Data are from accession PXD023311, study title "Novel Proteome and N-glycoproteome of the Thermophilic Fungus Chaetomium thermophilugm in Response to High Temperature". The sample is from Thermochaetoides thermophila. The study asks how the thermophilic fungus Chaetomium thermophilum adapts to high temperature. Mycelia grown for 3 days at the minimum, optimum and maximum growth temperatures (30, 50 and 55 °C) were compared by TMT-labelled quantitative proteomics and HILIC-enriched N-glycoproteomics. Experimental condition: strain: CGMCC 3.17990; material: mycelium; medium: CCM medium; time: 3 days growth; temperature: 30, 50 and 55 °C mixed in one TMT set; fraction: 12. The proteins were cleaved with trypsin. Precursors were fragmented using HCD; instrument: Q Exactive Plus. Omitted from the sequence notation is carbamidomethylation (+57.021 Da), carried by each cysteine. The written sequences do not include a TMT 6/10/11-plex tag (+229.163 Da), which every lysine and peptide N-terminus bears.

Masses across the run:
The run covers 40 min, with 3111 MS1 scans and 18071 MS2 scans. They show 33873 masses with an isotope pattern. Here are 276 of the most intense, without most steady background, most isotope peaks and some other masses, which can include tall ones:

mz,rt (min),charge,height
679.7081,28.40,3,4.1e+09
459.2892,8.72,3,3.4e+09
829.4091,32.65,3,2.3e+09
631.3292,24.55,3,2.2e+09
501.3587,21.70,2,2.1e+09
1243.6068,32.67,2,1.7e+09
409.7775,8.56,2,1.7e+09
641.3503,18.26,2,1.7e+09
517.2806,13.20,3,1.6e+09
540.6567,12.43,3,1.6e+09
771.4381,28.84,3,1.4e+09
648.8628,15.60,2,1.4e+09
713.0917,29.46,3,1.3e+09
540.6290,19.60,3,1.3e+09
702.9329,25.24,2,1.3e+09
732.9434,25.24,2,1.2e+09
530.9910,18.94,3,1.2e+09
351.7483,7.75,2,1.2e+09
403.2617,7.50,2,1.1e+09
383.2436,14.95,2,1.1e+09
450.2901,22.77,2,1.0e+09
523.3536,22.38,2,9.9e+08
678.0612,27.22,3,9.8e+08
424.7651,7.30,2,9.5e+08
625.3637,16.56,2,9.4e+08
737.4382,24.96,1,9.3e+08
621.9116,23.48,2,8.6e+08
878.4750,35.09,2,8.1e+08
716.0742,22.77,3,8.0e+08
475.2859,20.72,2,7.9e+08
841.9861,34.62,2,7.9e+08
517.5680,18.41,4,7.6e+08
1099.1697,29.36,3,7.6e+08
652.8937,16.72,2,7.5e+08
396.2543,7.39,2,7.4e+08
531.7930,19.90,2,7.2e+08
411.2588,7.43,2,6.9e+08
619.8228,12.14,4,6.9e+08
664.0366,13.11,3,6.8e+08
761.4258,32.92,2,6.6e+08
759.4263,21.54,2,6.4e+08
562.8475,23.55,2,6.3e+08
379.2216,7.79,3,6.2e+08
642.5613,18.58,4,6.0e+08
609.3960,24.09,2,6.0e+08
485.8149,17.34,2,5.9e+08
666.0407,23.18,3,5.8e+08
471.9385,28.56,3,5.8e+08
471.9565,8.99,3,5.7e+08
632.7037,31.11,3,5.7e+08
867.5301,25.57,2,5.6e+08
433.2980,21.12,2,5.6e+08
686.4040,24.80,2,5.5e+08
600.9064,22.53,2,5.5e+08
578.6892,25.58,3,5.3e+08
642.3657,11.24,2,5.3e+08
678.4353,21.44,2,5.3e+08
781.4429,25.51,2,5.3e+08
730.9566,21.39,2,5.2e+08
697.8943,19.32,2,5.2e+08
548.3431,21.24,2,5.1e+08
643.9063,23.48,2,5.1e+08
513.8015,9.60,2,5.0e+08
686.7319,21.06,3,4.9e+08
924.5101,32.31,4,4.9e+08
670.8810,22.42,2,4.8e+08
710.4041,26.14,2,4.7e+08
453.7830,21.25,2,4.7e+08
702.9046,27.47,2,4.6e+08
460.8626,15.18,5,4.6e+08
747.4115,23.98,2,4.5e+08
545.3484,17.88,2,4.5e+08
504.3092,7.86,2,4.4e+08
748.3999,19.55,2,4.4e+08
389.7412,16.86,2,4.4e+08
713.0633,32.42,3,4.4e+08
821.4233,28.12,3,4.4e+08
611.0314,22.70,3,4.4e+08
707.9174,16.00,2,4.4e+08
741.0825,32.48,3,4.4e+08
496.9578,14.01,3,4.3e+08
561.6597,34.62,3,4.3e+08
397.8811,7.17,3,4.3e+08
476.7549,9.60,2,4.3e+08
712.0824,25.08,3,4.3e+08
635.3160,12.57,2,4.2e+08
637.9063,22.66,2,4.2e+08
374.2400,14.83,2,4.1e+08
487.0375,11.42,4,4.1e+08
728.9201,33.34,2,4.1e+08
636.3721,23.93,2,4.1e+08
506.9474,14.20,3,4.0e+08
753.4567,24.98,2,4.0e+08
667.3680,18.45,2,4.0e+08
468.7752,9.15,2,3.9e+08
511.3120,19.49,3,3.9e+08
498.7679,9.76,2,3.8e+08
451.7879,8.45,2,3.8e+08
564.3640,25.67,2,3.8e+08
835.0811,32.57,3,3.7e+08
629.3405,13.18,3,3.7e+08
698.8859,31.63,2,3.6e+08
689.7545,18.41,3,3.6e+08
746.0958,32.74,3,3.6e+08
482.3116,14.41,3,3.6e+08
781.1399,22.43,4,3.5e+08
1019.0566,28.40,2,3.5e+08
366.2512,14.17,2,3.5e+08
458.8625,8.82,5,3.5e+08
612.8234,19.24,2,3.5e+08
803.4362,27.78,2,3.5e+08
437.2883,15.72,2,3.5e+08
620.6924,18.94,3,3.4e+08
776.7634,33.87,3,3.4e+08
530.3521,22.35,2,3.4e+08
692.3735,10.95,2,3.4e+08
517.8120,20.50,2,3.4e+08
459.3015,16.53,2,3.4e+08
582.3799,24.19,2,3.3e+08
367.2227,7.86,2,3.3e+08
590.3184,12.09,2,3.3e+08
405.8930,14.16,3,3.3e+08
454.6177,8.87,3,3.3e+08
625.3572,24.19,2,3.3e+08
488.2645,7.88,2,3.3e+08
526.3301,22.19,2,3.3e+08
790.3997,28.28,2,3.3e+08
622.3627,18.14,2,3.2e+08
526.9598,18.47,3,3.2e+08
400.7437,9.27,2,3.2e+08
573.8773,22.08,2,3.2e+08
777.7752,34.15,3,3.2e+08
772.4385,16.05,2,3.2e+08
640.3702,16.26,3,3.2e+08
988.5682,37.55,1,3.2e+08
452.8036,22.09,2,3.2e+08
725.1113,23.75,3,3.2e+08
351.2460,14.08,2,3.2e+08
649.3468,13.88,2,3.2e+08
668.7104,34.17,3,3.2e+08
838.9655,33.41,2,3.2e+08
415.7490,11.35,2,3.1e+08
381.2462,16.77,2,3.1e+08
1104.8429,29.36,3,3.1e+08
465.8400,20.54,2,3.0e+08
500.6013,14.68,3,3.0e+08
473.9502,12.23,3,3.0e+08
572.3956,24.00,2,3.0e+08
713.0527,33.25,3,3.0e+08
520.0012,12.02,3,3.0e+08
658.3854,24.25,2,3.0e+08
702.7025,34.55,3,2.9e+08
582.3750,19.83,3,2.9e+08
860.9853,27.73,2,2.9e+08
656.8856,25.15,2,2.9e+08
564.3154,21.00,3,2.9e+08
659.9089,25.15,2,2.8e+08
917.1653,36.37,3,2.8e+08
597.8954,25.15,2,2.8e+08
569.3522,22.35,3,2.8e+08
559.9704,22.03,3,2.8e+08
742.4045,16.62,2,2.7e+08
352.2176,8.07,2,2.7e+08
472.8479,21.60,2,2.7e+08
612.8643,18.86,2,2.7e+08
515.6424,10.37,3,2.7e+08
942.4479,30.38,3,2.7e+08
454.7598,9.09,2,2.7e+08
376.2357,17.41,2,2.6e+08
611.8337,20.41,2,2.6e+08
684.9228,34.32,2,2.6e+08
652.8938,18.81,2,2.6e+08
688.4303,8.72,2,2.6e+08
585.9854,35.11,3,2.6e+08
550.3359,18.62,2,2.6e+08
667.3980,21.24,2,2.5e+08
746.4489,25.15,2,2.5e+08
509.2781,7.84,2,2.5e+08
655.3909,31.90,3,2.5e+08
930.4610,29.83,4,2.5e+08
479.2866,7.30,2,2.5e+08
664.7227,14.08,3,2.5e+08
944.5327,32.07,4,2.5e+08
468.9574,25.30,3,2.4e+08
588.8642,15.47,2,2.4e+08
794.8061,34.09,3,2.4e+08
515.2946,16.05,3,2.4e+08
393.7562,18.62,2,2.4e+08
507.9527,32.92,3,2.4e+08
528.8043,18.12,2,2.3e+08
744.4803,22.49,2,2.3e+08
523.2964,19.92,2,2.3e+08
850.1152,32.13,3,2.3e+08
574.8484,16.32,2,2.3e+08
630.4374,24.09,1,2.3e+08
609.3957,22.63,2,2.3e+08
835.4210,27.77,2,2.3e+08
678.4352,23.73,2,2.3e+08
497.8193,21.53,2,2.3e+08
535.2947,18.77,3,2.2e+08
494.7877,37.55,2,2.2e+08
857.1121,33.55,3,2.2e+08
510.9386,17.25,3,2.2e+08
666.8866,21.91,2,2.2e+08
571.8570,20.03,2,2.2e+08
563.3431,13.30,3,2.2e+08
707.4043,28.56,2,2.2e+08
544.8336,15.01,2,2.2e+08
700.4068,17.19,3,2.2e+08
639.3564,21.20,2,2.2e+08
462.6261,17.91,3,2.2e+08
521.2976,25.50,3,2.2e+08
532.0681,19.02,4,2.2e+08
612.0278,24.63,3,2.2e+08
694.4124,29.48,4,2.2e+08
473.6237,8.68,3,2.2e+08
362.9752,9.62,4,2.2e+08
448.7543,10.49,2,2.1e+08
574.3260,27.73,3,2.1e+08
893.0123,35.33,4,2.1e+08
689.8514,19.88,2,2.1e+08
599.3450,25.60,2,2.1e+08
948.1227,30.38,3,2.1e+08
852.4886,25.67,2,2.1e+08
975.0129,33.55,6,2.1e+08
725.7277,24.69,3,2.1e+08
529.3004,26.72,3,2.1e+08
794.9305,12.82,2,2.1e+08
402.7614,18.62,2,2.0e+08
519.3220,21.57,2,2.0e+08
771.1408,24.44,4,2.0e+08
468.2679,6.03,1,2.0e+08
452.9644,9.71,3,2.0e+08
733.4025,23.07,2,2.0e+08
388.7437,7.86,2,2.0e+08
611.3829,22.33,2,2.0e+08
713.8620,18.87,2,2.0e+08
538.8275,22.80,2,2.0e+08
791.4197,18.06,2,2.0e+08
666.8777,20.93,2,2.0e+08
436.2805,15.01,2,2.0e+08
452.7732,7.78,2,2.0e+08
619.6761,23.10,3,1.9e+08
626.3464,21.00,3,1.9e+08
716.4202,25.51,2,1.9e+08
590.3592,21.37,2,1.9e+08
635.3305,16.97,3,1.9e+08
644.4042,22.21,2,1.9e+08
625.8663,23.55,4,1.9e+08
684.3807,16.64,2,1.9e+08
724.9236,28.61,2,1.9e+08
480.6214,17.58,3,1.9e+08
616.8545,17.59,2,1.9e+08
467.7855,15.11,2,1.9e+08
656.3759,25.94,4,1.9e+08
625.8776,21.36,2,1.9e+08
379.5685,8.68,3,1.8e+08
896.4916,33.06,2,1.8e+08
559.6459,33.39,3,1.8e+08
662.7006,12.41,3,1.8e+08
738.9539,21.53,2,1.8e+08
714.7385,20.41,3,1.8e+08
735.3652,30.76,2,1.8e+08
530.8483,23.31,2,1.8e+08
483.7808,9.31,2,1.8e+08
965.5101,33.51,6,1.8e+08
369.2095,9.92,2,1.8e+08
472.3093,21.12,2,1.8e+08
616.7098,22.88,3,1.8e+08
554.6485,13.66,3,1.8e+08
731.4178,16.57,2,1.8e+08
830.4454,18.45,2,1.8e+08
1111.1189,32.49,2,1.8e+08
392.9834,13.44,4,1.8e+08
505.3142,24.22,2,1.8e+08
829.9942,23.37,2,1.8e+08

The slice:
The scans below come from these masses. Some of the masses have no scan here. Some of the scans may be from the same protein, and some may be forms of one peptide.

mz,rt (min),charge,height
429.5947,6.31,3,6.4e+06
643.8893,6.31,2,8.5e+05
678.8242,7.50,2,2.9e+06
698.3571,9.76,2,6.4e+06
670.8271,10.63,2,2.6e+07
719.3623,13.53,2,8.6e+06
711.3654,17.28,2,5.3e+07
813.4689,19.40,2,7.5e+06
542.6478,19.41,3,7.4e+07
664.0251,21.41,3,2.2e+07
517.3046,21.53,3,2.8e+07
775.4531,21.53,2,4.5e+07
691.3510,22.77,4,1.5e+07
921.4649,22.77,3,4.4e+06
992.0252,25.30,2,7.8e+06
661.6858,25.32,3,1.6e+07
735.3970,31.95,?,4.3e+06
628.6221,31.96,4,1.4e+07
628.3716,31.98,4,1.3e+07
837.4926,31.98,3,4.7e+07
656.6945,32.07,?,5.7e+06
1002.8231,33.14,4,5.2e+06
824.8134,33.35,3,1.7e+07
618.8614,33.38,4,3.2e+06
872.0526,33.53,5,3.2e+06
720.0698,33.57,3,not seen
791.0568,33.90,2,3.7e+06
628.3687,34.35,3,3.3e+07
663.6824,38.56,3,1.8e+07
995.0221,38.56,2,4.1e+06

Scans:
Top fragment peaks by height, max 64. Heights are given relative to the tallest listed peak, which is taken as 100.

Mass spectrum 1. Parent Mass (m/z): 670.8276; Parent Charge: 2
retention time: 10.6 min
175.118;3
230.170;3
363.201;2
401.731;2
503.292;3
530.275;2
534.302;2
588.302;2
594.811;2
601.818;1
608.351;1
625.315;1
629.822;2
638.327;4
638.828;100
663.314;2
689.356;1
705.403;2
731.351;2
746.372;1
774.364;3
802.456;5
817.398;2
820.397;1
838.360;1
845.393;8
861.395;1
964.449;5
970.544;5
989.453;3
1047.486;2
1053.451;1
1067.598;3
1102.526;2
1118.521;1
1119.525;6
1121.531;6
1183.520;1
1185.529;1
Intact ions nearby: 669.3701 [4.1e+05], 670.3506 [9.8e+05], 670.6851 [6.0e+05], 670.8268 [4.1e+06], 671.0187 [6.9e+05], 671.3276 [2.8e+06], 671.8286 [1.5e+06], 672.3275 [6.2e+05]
Top candidate: M[+15.9949]GSMGESQIR - 0.90
Source protein: Deacetylase-like protein (CTHT_0019820, G0S364, Chaetomium thermophilum)
Peak assignments:
175.12	y1
230.17	intact tag
503.29	y4
588.30	b4-CH4SO
638.83	precursor-CH4SO^2
689.36	y6
774.36	b6-CH4SO
820.40	y7
838.36	b6
861.40	b7-CH4SO
964.45	y9
989.45	b8-CH4SO
1053.45	b8

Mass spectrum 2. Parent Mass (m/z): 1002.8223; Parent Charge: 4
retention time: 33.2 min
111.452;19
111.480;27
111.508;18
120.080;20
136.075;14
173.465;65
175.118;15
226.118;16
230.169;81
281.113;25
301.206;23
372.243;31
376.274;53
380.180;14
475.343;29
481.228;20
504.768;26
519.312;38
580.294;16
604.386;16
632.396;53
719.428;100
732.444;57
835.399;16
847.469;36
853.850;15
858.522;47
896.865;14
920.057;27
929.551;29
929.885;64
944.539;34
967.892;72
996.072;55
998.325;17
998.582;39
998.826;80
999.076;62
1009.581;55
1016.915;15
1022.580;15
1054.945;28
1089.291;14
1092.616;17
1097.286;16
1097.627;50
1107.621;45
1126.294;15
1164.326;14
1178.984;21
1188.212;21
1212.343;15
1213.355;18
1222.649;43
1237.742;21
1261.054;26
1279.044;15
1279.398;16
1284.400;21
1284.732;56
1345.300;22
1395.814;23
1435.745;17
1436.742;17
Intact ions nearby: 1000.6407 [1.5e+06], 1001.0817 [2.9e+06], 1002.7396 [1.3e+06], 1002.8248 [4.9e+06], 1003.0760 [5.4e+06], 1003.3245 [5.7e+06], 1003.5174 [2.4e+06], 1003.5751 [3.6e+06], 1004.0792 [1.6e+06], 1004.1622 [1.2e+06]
Top candidate: AAFLSPQFQTDVVKPLKLDDFIDQEVK - 0.99
Source protein: Translation initiation factor RLI1 (RLI1, G0SEV9, Chaetomium thermophilum)
Peak assignments:
120.08	F immonium
226.12	int PQ
230.17	intact tag
301.21	b1
372.24	b2
376.27	y1
475.34	y2
519.31	b3
604.39	y3
632.40	b4
719.43	b5
732.44	y4
847.47	y5
858.52	y16^3
896.87	y17^3
929.55	b19^3
929.89	b19^3 M+1
944.54	b7
967.89	b20^3
996.07	b14^2
998.33	precursor-H2O^4
998.58	precursor-H2O^4 M+1
998.83	precursor-H2O^4 M+2
999.08	precursor-H2O^4 M+3
1009.58	y13^2
1016.92	b21^3
1092.62	b16-NH3^2
1097.29	y22^3
1097.63	y22^3 M+1
1107.62	y7
1126.29	y23^3
1188.21	y14^2
1222.65	y8
1237.74	y15^2
1435.75	b11
1436.74	b11 M+1

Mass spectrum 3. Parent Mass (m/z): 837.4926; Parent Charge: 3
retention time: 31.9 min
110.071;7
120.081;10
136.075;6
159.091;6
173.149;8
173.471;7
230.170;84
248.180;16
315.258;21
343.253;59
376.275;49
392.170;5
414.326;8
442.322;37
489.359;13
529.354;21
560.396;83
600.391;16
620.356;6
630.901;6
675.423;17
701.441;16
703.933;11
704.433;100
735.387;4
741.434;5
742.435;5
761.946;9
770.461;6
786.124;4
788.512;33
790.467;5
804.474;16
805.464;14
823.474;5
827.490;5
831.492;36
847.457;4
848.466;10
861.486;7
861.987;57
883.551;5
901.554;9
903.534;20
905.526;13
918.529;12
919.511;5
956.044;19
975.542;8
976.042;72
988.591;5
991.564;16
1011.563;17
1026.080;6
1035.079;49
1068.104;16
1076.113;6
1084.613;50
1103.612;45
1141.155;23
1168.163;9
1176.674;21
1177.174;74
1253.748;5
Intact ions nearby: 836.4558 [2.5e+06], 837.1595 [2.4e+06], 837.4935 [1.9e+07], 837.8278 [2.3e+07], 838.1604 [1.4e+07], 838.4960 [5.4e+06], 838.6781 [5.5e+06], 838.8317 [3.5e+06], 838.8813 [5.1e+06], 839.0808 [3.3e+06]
Top candidate: LVSATSLSDFKDLDALK - 0.99
Source protein: Nicotinate-nucleotide pyrophosphorylase [carboxylating] (CTHT_0014810, G0S1U1, Chaetomium thermophilum)
Peak assignments:
120.08	F immonium
230.17	intact tag
315.26	a1
343.25	b1
376.28	y1
414.33	a2
442.32	b2
489.36	y2
529.35	b3
560.40	y3
600.39	b4
620.36	int DFK
630.90	y7^2
675.42	y4
701.44	b5
704.43	y8^2
735.39	int DFKD
761.95	y9^2
770.46	b6-H2O
788.51	y5
804.47	b11^2
805.46	y10^2
831.49	precursor-H2O^3
861.99	b12^2
883.55	b7-H2O
901.55	b7
903.53	y6
905.53	y12^2
918.53	b13^2
956.04	y13^2
976.04	b14^2
988.59	b8
991.56	y14^2
1011.56	b15^2
1026.08	y15-H2O^2
1035.08	y15^2
1068.10	b16^2
1084.61	y16^2
1103.61	b9

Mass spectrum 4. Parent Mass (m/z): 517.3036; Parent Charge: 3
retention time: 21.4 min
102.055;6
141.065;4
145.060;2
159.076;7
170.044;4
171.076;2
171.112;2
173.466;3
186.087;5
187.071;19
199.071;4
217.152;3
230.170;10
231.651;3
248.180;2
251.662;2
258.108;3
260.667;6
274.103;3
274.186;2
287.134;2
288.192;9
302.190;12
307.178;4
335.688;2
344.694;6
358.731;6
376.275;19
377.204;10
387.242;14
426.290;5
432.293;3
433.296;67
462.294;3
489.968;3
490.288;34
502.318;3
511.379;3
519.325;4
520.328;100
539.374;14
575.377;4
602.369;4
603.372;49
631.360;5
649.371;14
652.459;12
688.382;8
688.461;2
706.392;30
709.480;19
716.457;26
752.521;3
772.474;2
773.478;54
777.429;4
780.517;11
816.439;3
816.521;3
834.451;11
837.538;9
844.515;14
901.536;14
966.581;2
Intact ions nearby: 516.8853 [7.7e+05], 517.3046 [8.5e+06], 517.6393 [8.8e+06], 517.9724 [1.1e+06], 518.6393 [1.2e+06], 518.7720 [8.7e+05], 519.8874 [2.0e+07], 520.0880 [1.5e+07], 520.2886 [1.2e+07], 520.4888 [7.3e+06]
Top candidate: M[+15.9949]LLLGAGESGK - 0.99
Source protein: Uncharacterized protein (CTHT_0022920, G0S4I2, Chaetomium thermophilum)
Peak assignments:
102.06	E immonium
145.06	int SG
159.08	int GE-CO
171.11	int LG
186.09	int GAG
187.07	int GE
217.15	y2^2
230.17	intact tag
251.66	y3-H2O^2
258.11	int AGE
260.67	y3^2
274.10	int GES
344.69	y5-H2O^2
376.28	y1
377.20	b1
426.29	b2-CH4SO
433.30	y2
462.29	a2
490.29	b2
502.32	y3-H2O
520.33	y3
539.37	b3-CH4SO
575.38	a3
603.37	b3
631.36	y4-H2O
649.37	y4
652.46	b4-CH4SO
688.38	y5-H2O
688.46	a4
706.39	y5
709.48	b5-CH4SO
716.46	b4
773.48	b5
777.43	y6
780.52	b6-CH4SO
816.44	y7-H2O
816.52	a6
834.45	y7
837.54	b7-CH4SO
844.52	b6
901.54	b7
966.58	b8-CH4SO

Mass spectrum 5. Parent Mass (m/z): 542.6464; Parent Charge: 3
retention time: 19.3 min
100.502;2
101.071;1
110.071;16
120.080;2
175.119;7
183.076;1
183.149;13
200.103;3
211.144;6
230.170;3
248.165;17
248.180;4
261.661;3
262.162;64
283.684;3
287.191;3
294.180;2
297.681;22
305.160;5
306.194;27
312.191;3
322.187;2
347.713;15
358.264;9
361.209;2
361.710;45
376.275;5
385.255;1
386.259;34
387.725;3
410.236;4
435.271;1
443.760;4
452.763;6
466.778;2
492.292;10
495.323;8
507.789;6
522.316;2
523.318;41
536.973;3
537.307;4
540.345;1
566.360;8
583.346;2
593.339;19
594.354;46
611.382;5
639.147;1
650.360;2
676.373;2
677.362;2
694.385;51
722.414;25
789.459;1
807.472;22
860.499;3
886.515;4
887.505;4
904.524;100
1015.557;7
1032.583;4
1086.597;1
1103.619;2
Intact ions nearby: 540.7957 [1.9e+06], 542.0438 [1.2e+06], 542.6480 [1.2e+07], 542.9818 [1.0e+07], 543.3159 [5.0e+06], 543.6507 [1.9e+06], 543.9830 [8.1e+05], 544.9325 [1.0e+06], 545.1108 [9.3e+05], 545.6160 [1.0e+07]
Top candidate: GVHAQPLTTGIFR - 0.99
Source protein: Nicotinate-nucleotide pyrophosphorylase [carboxylating] (CTHT_0014810, G0S1U1, Chaetomium thermophilum)
Peak assignments:
101.07	Q immonium
110.07	H immonium
120.08	F immonium
175.12	y1
183.15	int PL-CO
200.10	int AQ
211.14	int PL
230.17	intact tag
262.16	b3^2
287.19	b1
294.18	int PLT-H2O
297.68	b4^2
305.16	y2-NH3
312.19	int PLT
322.19	y2
358.26	a2
361.71	b5^2
386.26	b2
410.24	b6^2
435.27	y3
443.76	y8-H2O^2
452.76	y8^2
466.78	b7^2
492.29	y4
495.32	a3
507.79	y9-H2O^2
523.32	b3
536.97	precursor-NH3^3
537.31	precursor-NH3^3 M+1
566.36	a4
583.35	int PLTTGI
593.34	y5
594.35	b4
676.37	y6-H2O
677.36	y6-NH3
694.39	y6
722.41	b5
789.46	y7-H2O
807.47	y7
886.52	y8-H2O
887.51	y8-NH3
904.52	y8
1015.56	y9-NH3
1032.58	y9
1086.60	y10-NH3
1103.62	y10

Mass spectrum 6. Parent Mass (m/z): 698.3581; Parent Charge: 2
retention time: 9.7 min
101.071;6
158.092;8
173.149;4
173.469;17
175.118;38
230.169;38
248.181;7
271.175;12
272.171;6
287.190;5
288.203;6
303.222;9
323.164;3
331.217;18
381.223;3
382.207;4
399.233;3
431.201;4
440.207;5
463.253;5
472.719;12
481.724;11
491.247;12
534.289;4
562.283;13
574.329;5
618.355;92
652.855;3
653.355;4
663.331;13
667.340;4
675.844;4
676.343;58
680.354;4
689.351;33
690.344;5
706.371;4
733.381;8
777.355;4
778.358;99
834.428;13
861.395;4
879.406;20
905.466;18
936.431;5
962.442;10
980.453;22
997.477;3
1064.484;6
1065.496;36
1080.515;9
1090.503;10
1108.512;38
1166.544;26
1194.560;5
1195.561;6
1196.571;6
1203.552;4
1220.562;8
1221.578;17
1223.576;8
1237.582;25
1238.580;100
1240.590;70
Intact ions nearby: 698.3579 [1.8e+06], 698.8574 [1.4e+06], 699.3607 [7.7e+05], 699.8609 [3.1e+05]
Top candidate: TCATDTTQIR - 0.99
Source protein: Uncharacterized protein (CTHT_0022920, G0S4I2, Chaetomium thermophilum)
Peak assignments:
101.07	Q immonium
158.09	y1-NH3
175.12	y1
230.17	intact tag
271.18	y2-NH3
288.20	y2
303.22	a1
331.22	b1
399.23	y3-NH3
463.25	a2
491.25	b2
534.29	a3
562.28	b3
618.36	y5
663.33	b4
689.35	precursor-H2O^2
733.38	y6
778.36	b5
834.43	y7
861.40	b6-H2O
879.41	b6
905.47	y8
962.44	b7-H2O
980.45	b7
1065.50	y9
1080.52	a8
1090.50	b8-H2O
1108.51	b8

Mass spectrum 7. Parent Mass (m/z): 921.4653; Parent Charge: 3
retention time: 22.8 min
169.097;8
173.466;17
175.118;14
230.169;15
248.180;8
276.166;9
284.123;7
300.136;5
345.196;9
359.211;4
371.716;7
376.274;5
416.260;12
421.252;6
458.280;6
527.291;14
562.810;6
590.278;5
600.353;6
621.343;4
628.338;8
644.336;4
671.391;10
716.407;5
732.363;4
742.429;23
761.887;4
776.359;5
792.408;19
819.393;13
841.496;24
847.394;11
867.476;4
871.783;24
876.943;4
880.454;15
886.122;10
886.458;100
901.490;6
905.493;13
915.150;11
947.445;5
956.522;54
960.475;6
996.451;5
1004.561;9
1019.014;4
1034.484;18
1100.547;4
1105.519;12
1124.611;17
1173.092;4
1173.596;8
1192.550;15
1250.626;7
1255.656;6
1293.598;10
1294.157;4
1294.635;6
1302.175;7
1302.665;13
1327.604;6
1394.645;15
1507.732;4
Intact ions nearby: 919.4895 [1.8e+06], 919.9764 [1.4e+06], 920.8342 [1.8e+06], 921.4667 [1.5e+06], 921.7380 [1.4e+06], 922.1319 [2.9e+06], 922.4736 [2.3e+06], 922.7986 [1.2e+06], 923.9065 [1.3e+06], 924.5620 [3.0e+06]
Top candidate: AAVEAAVDPAMITTSASQSQQAETR - 0.99
Source protein: Large ribosomal subunit protein uL29m (CTHT_0029680, G0S8F3, Chaetomium thermophilum)
Peak assignments:
175.12	y1
230.17	intact tag
276.17	y2
284.12	int DPA
300.14	int PAM
600.35	b4
671.39	b5
732.36	y6
742.43	b6
819.39	y7
841.50	b7
947.45	y8
956.52	b8
1034.48	y9
1105.52	y10
1124.61	b10
1192.55	y11
1255.66	b11
1293.60	y12
1394.65	y13
1507.73	y14

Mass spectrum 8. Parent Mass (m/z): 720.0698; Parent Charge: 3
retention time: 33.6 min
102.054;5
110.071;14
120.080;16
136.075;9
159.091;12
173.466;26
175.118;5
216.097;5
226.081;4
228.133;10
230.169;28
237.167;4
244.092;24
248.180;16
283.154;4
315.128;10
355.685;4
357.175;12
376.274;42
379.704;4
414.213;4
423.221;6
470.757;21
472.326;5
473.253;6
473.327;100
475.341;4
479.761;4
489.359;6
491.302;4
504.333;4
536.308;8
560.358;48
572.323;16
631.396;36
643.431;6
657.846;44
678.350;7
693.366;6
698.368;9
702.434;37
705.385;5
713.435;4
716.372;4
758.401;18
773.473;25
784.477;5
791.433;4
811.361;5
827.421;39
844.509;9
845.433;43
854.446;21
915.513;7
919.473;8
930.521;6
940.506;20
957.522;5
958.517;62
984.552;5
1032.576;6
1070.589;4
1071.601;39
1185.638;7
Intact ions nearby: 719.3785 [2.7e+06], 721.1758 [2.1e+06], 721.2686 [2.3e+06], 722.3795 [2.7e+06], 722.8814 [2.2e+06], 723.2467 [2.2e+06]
Top candidate: QDVWSIINEAAAASPK - 0.99
Source protein: Aminotransferase-like protein (CTHT_0001820, G0RZ61, Chaetomium thermophilum)
Peak assignments:
102.05	E immonium
159.09	W immonium
216.10	int NE-CO
226.08	int NE-H2O
228.13	int IN
230.17	intact tag
237.17	y2^2
244.09	int NE
315.13	int NEA
357.18	int INE
376.27	y1
473.25	b2
473.33	y2
560.36	y3
572.32	b3
631.40	y4
702.43	y5
758.40	b4
773.47	y6
827.42	b5-H2O
844.51	y7
845.43	b5
930.52	a6
940.51	b6-H2O
958.52	b6
1071.60	b7
1185.64	b8

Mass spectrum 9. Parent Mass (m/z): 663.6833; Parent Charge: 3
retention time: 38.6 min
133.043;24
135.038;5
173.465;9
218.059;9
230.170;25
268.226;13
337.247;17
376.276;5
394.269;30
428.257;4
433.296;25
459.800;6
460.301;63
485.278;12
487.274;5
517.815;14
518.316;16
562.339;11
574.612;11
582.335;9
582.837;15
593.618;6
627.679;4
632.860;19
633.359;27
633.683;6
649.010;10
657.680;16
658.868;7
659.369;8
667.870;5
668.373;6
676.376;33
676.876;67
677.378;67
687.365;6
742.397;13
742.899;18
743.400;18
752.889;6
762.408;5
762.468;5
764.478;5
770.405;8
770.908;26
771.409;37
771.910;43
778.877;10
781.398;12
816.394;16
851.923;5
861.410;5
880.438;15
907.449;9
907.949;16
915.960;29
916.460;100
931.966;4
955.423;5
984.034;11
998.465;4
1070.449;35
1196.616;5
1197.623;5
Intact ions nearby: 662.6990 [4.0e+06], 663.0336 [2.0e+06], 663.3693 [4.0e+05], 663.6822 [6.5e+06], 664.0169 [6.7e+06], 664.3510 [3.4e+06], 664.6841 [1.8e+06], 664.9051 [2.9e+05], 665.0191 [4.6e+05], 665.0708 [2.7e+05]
Top candidate: GCGMSTEDKEGK at M+3 - 0.99
Source protein: Uncharacterized protein (CTHT_0022920, G0S4I2, Chaetomium thermophilum)
Peak assignments:
133.04	C(cam) immonium
230.17	intact tag
376.28	y1
433.30	y2
460.30	y4^2
517.82	y5^2
518.32	y5^2 M+1
562.34	y3
582.34	y6^2
582.84	y6^2 M+1
632.86	y7^2
633.36	y7^2 M+1
676.38	y8^2
676.88	y8^2 M+1
677.38	y8^2 M+2
770.41	y10^2
770.91	y10^2 M+1
771.41	y10^2 M+2
771.91	y10^2 M+3

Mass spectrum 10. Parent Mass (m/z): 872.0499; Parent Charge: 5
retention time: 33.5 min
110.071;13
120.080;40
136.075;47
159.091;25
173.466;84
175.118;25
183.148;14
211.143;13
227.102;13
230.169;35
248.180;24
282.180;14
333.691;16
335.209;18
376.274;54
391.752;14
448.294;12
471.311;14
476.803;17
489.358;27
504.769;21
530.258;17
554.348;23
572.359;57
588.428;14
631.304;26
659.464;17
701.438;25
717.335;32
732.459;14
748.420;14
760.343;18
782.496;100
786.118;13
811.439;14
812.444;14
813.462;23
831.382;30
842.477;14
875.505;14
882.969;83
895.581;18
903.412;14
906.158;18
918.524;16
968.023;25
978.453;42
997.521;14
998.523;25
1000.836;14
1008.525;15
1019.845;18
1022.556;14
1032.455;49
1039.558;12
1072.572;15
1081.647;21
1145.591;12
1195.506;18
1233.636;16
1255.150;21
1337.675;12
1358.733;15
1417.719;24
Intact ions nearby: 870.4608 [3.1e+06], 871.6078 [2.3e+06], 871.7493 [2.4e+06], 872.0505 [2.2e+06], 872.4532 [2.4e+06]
Top candidate: not identified

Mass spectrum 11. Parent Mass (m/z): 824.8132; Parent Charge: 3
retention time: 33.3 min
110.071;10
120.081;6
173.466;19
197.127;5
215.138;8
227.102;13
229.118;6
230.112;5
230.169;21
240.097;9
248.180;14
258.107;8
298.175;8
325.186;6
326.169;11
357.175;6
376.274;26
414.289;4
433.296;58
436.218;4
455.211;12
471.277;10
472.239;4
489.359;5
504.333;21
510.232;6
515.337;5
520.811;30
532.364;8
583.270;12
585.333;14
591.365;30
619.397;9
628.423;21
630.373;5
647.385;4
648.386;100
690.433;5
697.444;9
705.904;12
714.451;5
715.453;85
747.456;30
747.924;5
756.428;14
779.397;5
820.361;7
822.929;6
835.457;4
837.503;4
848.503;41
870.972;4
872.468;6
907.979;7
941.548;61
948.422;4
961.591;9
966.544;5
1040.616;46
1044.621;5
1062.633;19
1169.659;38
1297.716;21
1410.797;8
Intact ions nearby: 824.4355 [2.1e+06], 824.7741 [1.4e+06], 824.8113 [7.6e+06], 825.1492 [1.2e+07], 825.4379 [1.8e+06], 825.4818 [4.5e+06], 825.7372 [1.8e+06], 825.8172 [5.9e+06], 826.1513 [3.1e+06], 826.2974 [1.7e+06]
Top candidate: IATLSPEVEQITLTVGSAGK - 0.99
Source protein: Aminotransferase-like protein (CTHT_0001820, G0RZ61, Chaetomium thermophilum)
Peak assignments:
197.13	int TL-H2O
215.14	int TL
227.10	int PE
229.12	int EV
230.11	int EQ-CO
230.17	intact tag
240.10	int EQ-H2O
258.11	int EQ
298.18	int LSP
326.17	int PEV
357.18	int VEQ
376.27	y1
414.29	b2
433.30	y2
455.21	int PEVE
472.24	int EQIT
504.33	y3
515.34	b3
583.27	int PEVEQ
591.37	y4
628.42	b4
630.37	y5-H2O
648.39	y5
697.44	b5-H2O
715.45	b5
747.46	y6
848.50	y7
941.55	b7
961.59	y8
1040.62	b8
1044.62	y9-H2O
1062.63	y9
1169.66	b9
1297.72	b10
1410.80	b11

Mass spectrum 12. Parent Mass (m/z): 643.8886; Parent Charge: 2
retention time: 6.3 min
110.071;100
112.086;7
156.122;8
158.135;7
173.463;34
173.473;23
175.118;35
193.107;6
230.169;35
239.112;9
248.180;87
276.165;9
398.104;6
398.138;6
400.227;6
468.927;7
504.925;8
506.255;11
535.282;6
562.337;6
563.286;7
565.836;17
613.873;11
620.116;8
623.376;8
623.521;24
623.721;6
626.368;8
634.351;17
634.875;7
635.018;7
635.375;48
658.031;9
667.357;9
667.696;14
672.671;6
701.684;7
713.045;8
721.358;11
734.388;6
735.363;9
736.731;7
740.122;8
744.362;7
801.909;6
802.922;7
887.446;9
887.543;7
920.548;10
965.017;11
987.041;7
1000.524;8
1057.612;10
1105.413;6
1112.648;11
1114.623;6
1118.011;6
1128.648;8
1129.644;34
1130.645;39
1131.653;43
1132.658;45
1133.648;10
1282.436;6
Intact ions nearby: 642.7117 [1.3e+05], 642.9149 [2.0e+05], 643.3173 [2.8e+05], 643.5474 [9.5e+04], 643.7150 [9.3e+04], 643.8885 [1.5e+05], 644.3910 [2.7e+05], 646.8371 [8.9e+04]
Top candidate: HKYPGAR - 0.90
Source protein: Large ribosomal subunit protein uL29m (CTHT_0029680, G0S8F3, Chaetomium thermophilum)
Peak assignments:
110.07	H immonium
112.09	R-NH3 immonium
175.12	y1
230.17	intact tag
400.23	y4
563.29	y5
634.88	precursor-H2O^2
635.38	precursor-NH3^2
887.54	b3
920.55	y6
1112.65	b6

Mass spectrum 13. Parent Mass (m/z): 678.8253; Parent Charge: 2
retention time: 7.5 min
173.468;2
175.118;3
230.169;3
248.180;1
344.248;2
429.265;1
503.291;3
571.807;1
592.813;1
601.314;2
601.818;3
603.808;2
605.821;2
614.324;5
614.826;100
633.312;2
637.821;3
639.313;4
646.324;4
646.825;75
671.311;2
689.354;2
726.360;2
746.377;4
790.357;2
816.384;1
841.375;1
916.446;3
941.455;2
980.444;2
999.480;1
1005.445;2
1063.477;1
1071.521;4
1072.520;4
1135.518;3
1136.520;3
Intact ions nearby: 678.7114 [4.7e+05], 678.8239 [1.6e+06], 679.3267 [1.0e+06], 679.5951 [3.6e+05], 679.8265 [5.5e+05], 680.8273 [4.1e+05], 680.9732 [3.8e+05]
Against scan 1, this peptide measures about 16.00 Da heavier. The peaks in common include scan 1's y1, y4 and y6. Moved by the same mass: scan 1's y9 to 980.44.
Top candidate: M[+15.9949]GSM[+15.9949]GESQIR - 0.90
Source protein: Deacetylase-like protein (CTHT_0019820, G0S364, Chaetomium thermophilum)
Peak assignments:
175.12	y1
230.17	intact tag
503.29	y4
614.32	y5-H2O
646.83	precursor-CH4SO^2
689.35	y6
790.36	b6-CH4SO
916.45	y9-CH4SO
980.44	y9
1005.45	b8-CH4SO

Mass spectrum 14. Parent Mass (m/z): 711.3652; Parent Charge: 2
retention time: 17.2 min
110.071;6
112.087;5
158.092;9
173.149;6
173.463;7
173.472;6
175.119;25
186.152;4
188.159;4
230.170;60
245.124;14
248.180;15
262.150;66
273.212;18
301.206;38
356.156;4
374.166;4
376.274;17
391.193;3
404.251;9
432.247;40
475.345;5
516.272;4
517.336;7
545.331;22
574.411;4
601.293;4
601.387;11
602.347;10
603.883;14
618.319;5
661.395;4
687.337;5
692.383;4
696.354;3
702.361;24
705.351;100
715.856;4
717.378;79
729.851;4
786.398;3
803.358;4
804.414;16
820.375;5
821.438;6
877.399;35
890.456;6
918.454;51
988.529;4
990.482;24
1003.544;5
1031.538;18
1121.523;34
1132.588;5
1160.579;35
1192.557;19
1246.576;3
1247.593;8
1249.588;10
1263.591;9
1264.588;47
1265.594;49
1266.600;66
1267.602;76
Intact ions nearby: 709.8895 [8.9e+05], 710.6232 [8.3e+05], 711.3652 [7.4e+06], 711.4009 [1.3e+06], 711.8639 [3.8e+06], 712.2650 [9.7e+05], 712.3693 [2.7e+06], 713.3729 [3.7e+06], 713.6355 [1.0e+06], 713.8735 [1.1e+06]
Top candidate: AMLGDSNLESR - 0.99
Source protein: Nicotinate-nucleotide pyrophosphorylase [carboxylating] (CTHT_0014810, G0S1U1, Chaetomium thermophilum)
Peak assignments:
112.09	R-NH3 immonium
158.09	y1-NH3
175.12	y1
230.17	intact tag
245.12	y2-NH3
262.15	y2
273.21	a1
301.21	b1
374.17	y3-NH3
391.19	y3
404.25	a2
432.25	b2
517.34	a3
545.33	b3
601.29	y5-NH3
602.35	b4
618.32	y5
687.34	y6-H2O
702.36	precursor-H2O^2
705.35	y6
717.38	b5
786.40	b6-H2O
803.36	y7-NH3
804.41	b6
820.38	y7
877.40	y8
890.46	a7
918.45	b7
990.48	y9
1003.54	a8
1031.54	b8
1121.52	y10
1132.59	a9
1160.58	b9

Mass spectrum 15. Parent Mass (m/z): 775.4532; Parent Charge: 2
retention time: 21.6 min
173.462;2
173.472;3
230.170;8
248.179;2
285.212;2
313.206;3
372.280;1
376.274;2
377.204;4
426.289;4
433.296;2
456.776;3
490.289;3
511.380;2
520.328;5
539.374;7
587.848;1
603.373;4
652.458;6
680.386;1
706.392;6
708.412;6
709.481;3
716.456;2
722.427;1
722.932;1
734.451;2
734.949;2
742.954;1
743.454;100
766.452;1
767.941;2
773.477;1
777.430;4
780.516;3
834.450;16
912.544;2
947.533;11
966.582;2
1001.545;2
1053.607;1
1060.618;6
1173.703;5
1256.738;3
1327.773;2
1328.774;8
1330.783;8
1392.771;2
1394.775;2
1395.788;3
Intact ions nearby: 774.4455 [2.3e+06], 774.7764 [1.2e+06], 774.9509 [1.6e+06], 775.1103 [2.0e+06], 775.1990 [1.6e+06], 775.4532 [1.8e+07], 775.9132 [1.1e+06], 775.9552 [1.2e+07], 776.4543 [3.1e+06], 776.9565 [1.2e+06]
Same neutral mass as scan 4, in a different charge state and at about the same time. The peaks in common include scan 4's b4, b5, y1, y2, y3, y5, y6 and y7.
Top candidate: M[+15.9949]LLLGAGESGK - 0.99
Source protein: Uncharacterized protein (CTHT_0022920, G0S4I2, Chaetomium thermophilum)
Peak assignments:
230.17	intact tag
376.27	y1
377.20	b1
426.29	b2-CH4SO
433.30	y2
490.29	b2
520.33	y3
539.37	b3-CH4SO
603.37	b3
652.46	b4-CH4SO
706.39	y5
709.48	b5-CH4SO
716.46	b4
743.45	precursor-CH4SO^2
766.45	precursor-H2O^2
773.48	b5
777.43	y6
780.52	b6-CH4SO
834.45	y7
947.53	y8
966.58	b8-CH4SO
1053.61	b9-CH4SO
1060.62	y9
1173.70	y10

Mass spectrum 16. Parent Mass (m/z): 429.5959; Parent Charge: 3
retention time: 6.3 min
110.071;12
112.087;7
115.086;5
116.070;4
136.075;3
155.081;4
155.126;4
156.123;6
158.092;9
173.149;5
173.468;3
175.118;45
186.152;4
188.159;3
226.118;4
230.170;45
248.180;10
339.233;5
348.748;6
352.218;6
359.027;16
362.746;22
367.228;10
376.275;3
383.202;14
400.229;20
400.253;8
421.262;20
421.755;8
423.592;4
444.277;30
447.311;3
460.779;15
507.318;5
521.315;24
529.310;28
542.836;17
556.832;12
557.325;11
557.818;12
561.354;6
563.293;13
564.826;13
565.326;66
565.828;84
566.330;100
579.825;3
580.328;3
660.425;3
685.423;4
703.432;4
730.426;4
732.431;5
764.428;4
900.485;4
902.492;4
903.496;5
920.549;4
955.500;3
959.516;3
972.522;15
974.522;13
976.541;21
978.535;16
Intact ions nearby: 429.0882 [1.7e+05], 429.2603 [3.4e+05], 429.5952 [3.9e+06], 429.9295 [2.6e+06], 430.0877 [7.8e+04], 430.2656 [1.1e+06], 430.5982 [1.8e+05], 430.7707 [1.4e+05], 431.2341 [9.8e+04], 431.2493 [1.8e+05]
Same neutral mass as scan 12, at another charge and at about the same time. Shared peaks include scan 12's y1, y4, y5 and y6.
Top candidate: HKYPGAR - 0.98
Source protein: Large ribosomal subunit protein uL29m (CTHT_0029680, G0S8F3, Chaetomium thermophilum)
Peak assignments:
110.07	H immonium
112.09	R-NH3 immonium
136.08	Y immonium
158.09	y1-NH3
175.12	y1
226.12	int PGA
230.17	intact tag
339.23	a1
362.75	b2^2
367.23	b1
383.20	y4-NH3
400.23	y4
423.59	precursor-H2O^3
444.28	b3^2
460.78	y6^2
521.32	b5^2
556.83	b6^2
563.29	y5
920.55	y6

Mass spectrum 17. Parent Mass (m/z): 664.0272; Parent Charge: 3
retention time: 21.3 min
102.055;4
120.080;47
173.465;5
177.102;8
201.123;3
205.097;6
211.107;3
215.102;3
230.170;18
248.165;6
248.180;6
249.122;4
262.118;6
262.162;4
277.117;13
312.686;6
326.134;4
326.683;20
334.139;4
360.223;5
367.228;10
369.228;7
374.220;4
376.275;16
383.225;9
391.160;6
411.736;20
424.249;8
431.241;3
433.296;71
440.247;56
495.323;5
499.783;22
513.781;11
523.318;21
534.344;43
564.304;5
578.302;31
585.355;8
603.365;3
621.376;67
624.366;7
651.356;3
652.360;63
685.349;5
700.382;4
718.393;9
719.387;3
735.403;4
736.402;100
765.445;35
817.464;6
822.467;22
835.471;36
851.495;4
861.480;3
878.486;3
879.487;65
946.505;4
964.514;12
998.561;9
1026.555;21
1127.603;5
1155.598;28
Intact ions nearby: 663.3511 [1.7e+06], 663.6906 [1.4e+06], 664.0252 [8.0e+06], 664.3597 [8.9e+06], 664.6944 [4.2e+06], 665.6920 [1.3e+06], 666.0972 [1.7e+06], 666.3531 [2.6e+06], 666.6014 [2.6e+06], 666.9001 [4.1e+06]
Top candidate: HGVEIGGFEVDSTGK - 0.99
Source protein: Nicotinate-nucleotide pyrophosphorylase [carboxylating] (CTHT_0014810, G0S1U1, Chaetomium thermophilum)
Peak assignments:
102.06	E immonium
120.08	F immonium
177.10	int GF-CO
205.10	int GF
215.10	int VD
230.17	intact tag
249.12	int FE-CO
262.12	int GGF
262.16	b3^2
277.12	int FE
326.68	b4^2
334.14	int GFE
367.23	b1
374.22	b5-H2O^2
376.28	y1
383.23	b5^2
391.16	int GGFE
411.74	b6^2
424.25	b2
431.24	b7-H2O^2
433.30	y2
440.25	b7^2
495.32	a3
513.78	b8^2
523.32	b3
534.34	y3
578.30	b9^2
603.37	y4-H2O
621.38	y4
624.37	a4
652.36	b4
685.35	b11^2
718.39	y5-H2O
736.40	y5
765.45	b5
817.46	y6-H2O
822.47	b6
835.47	y6
851.50	a7
861.48	b7-H2O
879.49	b7
946.51	y7-H2O
964.51	y7
998.56	a8
1026.56	b8
1127.60	a9
1155.60	b9

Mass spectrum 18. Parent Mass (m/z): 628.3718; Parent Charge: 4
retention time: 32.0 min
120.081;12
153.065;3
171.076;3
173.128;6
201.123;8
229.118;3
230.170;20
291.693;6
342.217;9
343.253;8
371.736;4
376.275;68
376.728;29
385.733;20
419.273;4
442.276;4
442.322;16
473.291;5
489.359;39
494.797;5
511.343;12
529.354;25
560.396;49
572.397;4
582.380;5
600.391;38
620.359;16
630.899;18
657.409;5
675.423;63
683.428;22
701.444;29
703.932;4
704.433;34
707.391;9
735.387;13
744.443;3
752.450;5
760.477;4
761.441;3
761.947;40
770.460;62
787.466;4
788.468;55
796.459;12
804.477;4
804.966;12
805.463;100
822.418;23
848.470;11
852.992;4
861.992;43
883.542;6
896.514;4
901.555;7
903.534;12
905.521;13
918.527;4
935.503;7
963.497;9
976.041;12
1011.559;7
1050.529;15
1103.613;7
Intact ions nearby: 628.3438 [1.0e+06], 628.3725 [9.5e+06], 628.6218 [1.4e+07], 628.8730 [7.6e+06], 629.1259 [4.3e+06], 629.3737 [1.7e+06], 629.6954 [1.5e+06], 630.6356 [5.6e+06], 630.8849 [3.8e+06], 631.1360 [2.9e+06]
Same neutral mass as scan 3, in a different charge state and at about the same time. Recurring here: that scan's y3, y4, y6, y7^2, y8^2, y9^2, y10^2 and y12^2.
Top candidate: LVSATSLSDFKDLDALK - 0.99
Source protein: Nicotinate-nucleotide pyrophosphorylase [carboxylating] (CTHT_0014810, G0S1U1, Chaetomium thermophilum)
Peak assignments:
120.08	F immonium
173.13	int SL-CO
201.12	int SL
229.12	int DL
230.17	intact tag
343.25	b1
376.28	y1
442.32	b2
473.29	int KD
489.36	y2
511.34	b3-H2O
529.35	b3
560.40	y3
572.40	a4
582.38	b4-H2O
600.39	b4
620.36	int DFK
630.90	y7^2
657.41	y4-H2O
675.42	y4
683.43	b5-H2O
701.44	b5
704.43	y8^2
707.39	int SDFK
735.39	int DFKD
760.48	a6
761.95	y9^2
770.46	b6-H2O
788.47	b6
796.46	y10-H2O^2
804.48	b11^2
805.46	y10^2
861.99	b12^2
883.54	b7-H2O
896.51	y12-H2O^2
901.56	b7
903.53	y6
905.52	y12^2
918.53	b13^2
976.04	b14^2
1011.56	b15^2
1103.61	b9

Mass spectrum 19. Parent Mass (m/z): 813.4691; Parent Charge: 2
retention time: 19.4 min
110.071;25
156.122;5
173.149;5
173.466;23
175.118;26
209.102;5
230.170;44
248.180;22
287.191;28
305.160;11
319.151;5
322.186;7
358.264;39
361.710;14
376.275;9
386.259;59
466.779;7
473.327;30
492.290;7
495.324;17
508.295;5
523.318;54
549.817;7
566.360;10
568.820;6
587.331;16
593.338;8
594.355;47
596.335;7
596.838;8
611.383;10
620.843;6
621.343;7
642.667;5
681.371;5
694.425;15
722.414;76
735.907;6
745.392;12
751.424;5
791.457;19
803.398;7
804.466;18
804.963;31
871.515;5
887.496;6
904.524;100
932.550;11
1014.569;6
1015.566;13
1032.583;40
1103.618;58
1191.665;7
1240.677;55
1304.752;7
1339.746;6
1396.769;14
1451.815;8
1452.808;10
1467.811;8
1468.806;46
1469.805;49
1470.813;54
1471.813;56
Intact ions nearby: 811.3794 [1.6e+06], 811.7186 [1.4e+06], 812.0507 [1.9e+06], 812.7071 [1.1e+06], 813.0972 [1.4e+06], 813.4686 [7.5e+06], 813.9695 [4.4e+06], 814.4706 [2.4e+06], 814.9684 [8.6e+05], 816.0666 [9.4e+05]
The same neutral mass as scan 5, in a different charge state and at about the same time. Recurring here: scan 5's b7^2, y1, y2, y4, y5, y8, y9 and y10.
Top candidate: GVHAQPLTTGIFR - 0.99
Source protein: Nicotinate-nucleotide pyrophosphorylase [carboxylating] (CTHT_0014810, G0S1U1, Chaetomium thermophilum)
Peak assignments:
110.07	H immonium
175.12	y1
209.10	int HA
230.17	intact tag
287.19	b1
305.16	y2-NH3
322.19	y2
358.26	a2
386.26	b2
466.78	b7^2
492.29	y4
495.32	a3
508.30	b8-H2O^2
523.32	b3
566.36	a4
587.33	b10-H2O^2
593.34	y5
594.36	b4
596.34	b10^2
596.84	b10^2 M+1
620.84	y11^2
621.34	y11^2 M+1
722.41	b5
804.47	precursor-H2O^2
804.96	precursor-H2O^2 M+1
887.50	y8-NH3
904.52	y8
932.55	b7
1014.57	y9-H2O
1032.58	y9
1103.62	y10
1191.67	b10
1240.68	y11
1304.75	b11
1339.75	y12
1451.82	b12
1452.81	b12 M+1

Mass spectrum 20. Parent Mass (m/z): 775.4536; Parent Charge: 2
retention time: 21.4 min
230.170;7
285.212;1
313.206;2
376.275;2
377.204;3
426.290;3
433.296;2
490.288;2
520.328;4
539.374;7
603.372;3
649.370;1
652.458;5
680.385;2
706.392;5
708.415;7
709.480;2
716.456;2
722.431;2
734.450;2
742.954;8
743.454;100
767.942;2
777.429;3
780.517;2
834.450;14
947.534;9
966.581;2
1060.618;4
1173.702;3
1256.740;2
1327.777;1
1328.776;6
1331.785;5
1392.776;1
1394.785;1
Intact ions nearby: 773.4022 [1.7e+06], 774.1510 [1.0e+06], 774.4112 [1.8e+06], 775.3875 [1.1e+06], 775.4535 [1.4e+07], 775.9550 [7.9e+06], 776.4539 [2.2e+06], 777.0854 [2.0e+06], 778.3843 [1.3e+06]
The same precursor as scan 15 and at about the same time. Shared peaks include that scan's y2, y3, y5, y6, y7, y8, y9 and y10.
Top candidate: M[+15.9949]LLLGAGESGK - 0.99
Source protein: Uncharacterized protein (CTHT_0022920, G0S4I2, Chaetomium thermophilum)
Peak assignments:
230.17	intact tag
376.28	y1
377.20	b1
426.29	b2-CH4SO
433.30	y2
490.29	b2
520.33	y3
539.37	b3-CH4SO
603.37	b3
649.37	y4
652.46	b4-CH4SO
706.39	y5
709.48	b5-CH4SO
716.46	b4
743.45	precursor-CH4SO^2
777.43	y6
780.52	b6-CH4SO
834.45	y7
947.53	y8
966.58	b8-CH4SO
1060.62	y9
1173.70	y10

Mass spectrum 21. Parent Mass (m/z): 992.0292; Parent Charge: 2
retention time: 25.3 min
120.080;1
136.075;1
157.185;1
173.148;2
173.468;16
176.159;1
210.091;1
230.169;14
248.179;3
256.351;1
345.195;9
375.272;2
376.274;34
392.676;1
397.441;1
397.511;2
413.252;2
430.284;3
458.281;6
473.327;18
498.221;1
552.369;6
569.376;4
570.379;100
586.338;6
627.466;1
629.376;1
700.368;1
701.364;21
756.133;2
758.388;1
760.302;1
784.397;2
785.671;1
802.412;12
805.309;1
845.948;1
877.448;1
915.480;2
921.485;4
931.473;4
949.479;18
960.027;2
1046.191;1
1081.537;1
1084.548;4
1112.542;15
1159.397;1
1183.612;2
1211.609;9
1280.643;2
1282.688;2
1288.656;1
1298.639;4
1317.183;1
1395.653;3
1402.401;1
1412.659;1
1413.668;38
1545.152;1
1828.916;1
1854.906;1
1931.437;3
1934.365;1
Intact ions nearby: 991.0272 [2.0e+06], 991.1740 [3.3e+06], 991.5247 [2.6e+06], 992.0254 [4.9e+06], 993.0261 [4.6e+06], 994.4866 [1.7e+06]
Top candidate: DLQDTFYVSDPPK - 0.99
Source protein: Phenylalanine--tRNA ligase alpha subunit (CTHT_0027130, G0S6W7, Chaetomium thermophilum)
Peak assignments:
120.08	F immonium
136.08	Y immonium
230.17	intact tag
345.20	b1
376.27	y1
430.28	a2
458.28	b2
473.33	y2
552.37	y3-H2O
570.38	y3
586.34	b3
701.36	b4
784.40	b5-H2O
802.41	b5
921.49	a6
931.47	b6-H2O
949.48	b6
1084.55	a7
1112.54	b7
1183.61	a8
1211.61	b8
1282.69	y9
1298.64	b9
1395.65	b10-H2O
1413.67	b10

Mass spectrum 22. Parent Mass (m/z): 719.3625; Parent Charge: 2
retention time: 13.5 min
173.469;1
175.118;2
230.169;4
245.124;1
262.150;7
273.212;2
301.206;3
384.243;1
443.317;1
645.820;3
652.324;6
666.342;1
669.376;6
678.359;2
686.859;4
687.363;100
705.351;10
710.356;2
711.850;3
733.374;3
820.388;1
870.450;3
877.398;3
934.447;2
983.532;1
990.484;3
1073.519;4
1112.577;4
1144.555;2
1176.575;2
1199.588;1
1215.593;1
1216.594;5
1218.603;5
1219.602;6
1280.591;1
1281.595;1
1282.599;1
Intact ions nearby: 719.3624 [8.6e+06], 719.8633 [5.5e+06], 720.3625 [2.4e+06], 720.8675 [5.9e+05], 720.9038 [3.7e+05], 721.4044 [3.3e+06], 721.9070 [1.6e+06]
Relative to scan 14, this peptide measures about 15.99 Da heavier. The peaks in common include that scan's b1, y1, y2, y6, y8 and y9. Shifted by that mass: scan 14's b5 to 733.37, b7 to 934.45, b9 to 1176.58.
Top candidate: AM[+15.9949]LGDSNLESR - 0.99
Source protein: Nicotinate-nucleotide pyrophosphorylase [carboxylating] (CTHT_0014810, G0S1U1, Chaetomium thermophilum)
Peak assignments:
175.12	y1
230.17	intact tag
245.12	y2-NH3
262.15	y2
273.21	a1
301.21	b1
384.24	b2-CH4SO
669.38	b5-CH4SO
687.36	precursor-CH4SO^2
705.35	y6
710.36	precursor-H2O^2
733.37	b5
870.45	b7-CH4SO
877.40	y8
934.45	b7
983.53	b8-CH4SO
990.48	y9
1073.52	y10-CH4SO
1112.58	b9-CH4SO
1176.58	b9

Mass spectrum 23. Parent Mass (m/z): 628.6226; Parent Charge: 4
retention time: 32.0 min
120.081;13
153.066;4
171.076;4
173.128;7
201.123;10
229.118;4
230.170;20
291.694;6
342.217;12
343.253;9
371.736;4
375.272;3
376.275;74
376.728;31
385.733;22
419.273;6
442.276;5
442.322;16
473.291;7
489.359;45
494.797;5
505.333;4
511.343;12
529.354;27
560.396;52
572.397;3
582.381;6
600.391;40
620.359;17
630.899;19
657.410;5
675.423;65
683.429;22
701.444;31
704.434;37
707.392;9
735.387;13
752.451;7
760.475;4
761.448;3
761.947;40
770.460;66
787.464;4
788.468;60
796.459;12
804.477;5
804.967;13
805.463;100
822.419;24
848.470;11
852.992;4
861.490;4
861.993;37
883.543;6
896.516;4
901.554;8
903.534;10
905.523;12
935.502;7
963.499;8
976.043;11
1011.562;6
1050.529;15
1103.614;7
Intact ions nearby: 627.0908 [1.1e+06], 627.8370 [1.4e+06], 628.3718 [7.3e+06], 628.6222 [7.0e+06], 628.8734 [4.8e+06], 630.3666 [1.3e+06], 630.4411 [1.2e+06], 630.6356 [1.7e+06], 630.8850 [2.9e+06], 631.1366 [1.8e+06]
Top candidate: LVSATSLSDFKDLDALK at M+1 - 0.99
Source protein: Nicotinate-nucleotide pyrophosphorylase [carboxylating] (CTHT_0014810, G0S1U1, Chaetomium thermophilum)
Peak assignments:
120.08	F immonium
173.13	int SL-CO
201.12	int SL
229.12	int DL
230.17	intact tag
343.25	b1
376.28	y1
442.32	b2
473.29	int KD
489.36	y2
505.33	int FK
511.34	b3-H2O
529.35	b3
560.40	y3
572.40	a4
582.38	b4-H2O
600.39	b4
620.36	int DFK
630.90	y7^2
657.41	y4-H2O
675.42	y4
683.43	b5-H2O
701.44	b5
704.43	y8^2
707.39	int SDFK
735.39	int DFKD
760.48	a6
761.95	y9^2
770.46	b6-H2O
788.47	b6
796.46	y10-H2O^2
804.48	b11^2
805.46	y10^2
861.99	b12^2
883.54	b7-H2O
896.52	y12-H2O^2
901.55	b7
903.53	y6
905.52	y12^2
976.04	b14^2
1011.56	b15^2
1103.61	b9

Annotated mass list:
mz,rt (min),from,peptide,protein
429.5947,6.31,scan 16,HKYPGAR,Large ribosomal subunit protein uL29m (G0S8F3)
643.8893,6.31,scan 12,HKYPGAR,Large ribosomal subunit protein uL29m (G0S8F3)
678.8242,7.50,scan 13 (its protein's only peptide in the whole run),M[+15.9949]GSM[+15.9949]GESQIR,Deacetylase-like protein (G0S364) (rests on one peptide)
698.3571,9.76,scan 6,TCATDTTQIR,Uncharacterized protein (G0S4I2)
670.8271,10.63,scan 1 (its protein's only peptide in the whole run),M[+15.9949]GSMGESQIR,Deacetylase-like protein (G0S364) (rests on one peptide)
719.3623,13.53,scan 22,AM[+15.9949]LGDSNLESR,Nicotinate-nucleotide pyrophosphorylase [carboxylating] (G0S1U1)
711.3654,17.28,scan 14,AMLGDSNLESR,Nicotinate-nucleotide pyrophosphorylase [carboxylating] (G0S1U1)
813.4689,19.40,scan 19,GVHAQPLTTGIFR,Nicotinate-nucleotide pyrophosphorylase [carboxylating] (G0S1U1)
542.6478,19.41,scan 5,GVHAQPLTTGIFR,Nicotinate-nucleotide pyrophosphorylase [carboxylating] (G0S1U1)
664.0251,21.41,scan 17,HGVEIGGFEVDSTGK,Nicotinate-nucleotide pyrophosphorylase [carboxylating] (G0S1U1)
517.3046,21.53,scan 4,M[+15.9949]LLLGAGESGK,Uncharacterized protein (G0S4I2)
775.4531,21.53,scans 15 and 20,M[+15.9949]LLLGAGESGK,Uncharacterized protein (G0S4I2)
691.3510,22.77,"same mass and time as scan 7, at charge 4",AAVEAAVDPAMITTSASQSQQAETR,Large ribosomal subunit protein uL29m (G0S8F3)
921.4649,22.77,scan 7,AAVEAAVDPAMITTSASQSQQAETR,Large ribosomal subunit protein uL29m (G0S8F3)
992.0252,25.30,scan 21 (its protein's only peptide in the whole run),DLQDTFYVSDPPK,Phenylalanine--tRNA ligase alpha subunit (G0S6W7) (rests on one peptide)
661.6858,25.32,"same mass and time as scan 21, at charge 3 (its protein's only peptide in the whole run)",DLQDTFYVSDPPK,Phenylalanine--tRNA ligase alpha subunit (G0S6W7) (rests on one peptide)
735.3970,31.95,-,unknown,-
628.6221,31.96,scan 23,LVSATSLSDFKDLDALK at M+1,Nicotinate-nucleotide pyrophosphorylase [carboxylating] (G0S1U1)
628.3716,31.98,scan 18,LVSATSLSDFKDLDALK,Nicotinate-nucleotide pyrophosphorylase [carboxylating] (G0S1U1)
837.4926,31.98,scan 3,LVSATSLSDFKDLDALK,Nicotinate-nucleotide pyrophosphorylase [carboxylating] (G0S1U1)
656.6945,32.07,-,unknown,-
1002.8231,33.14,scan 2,AAFLSPQFQTDVVKPLKLDDFIDQEVK,RLI1
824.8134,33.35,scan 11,IATLSPEVEQITLTVGSAGK,Aminotransferase-like protein (G0RZ61)
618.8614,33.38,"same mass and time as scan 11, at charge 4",IATLSPEVEQITLTVGSAGK,Aminotransferase-like protein (G0RZ61)
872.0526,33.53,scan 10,unknown,-
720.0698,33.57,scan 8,QDVWSIINEAAAASPK,Aminotransferase-like protein (G0RZ61)
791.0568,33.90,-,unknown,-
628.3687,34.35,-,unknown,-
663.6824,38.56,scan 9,GCGMSTEDKEGK at M+3,Uncharacterized protein (G0S4I2)
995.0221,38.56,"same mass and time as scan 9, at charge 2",GCGMSTEDKEGK at M+3,Uncharacterized protein (G0S4I2)

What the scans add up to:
- Scans 3, 5, 14, 17, 18, 19, 22 and 23: 4 peptides of Nicotinate-nucleotide pyrophosphorylase [carboxylating] (CTHT_0014810, G0S1U1, Chaetomium thermophilum). These scans cover residues 171-183, 337-353, 488-498 and 826-840 of its 1194 residues.
- Scans 4, 6, 9, 15 and 20: 3 peptides of Uncharacterized protein (CTHT_0022920, G0S4I2, Chaetomium thermophilum). These scans cover residues 2-13, 36-46 and 323-332 of its 353 residues.
- Scans 7, 12 and 16: 2 peptides of Large ribosomal subunit protein uL29m (CTHT_0029680, G0S8F3, Chaetomium thermophilum). These scans cover residues 57-63 and 256-280 of its 281 residues.
- Scans 8 and 11: 2 peptides of Aminotransferase-like protein (CTHT_0001820, G0RZ61, Chaetomium thermophilum). These scans cover residues 16-31 and 249-268 of its 442 residues.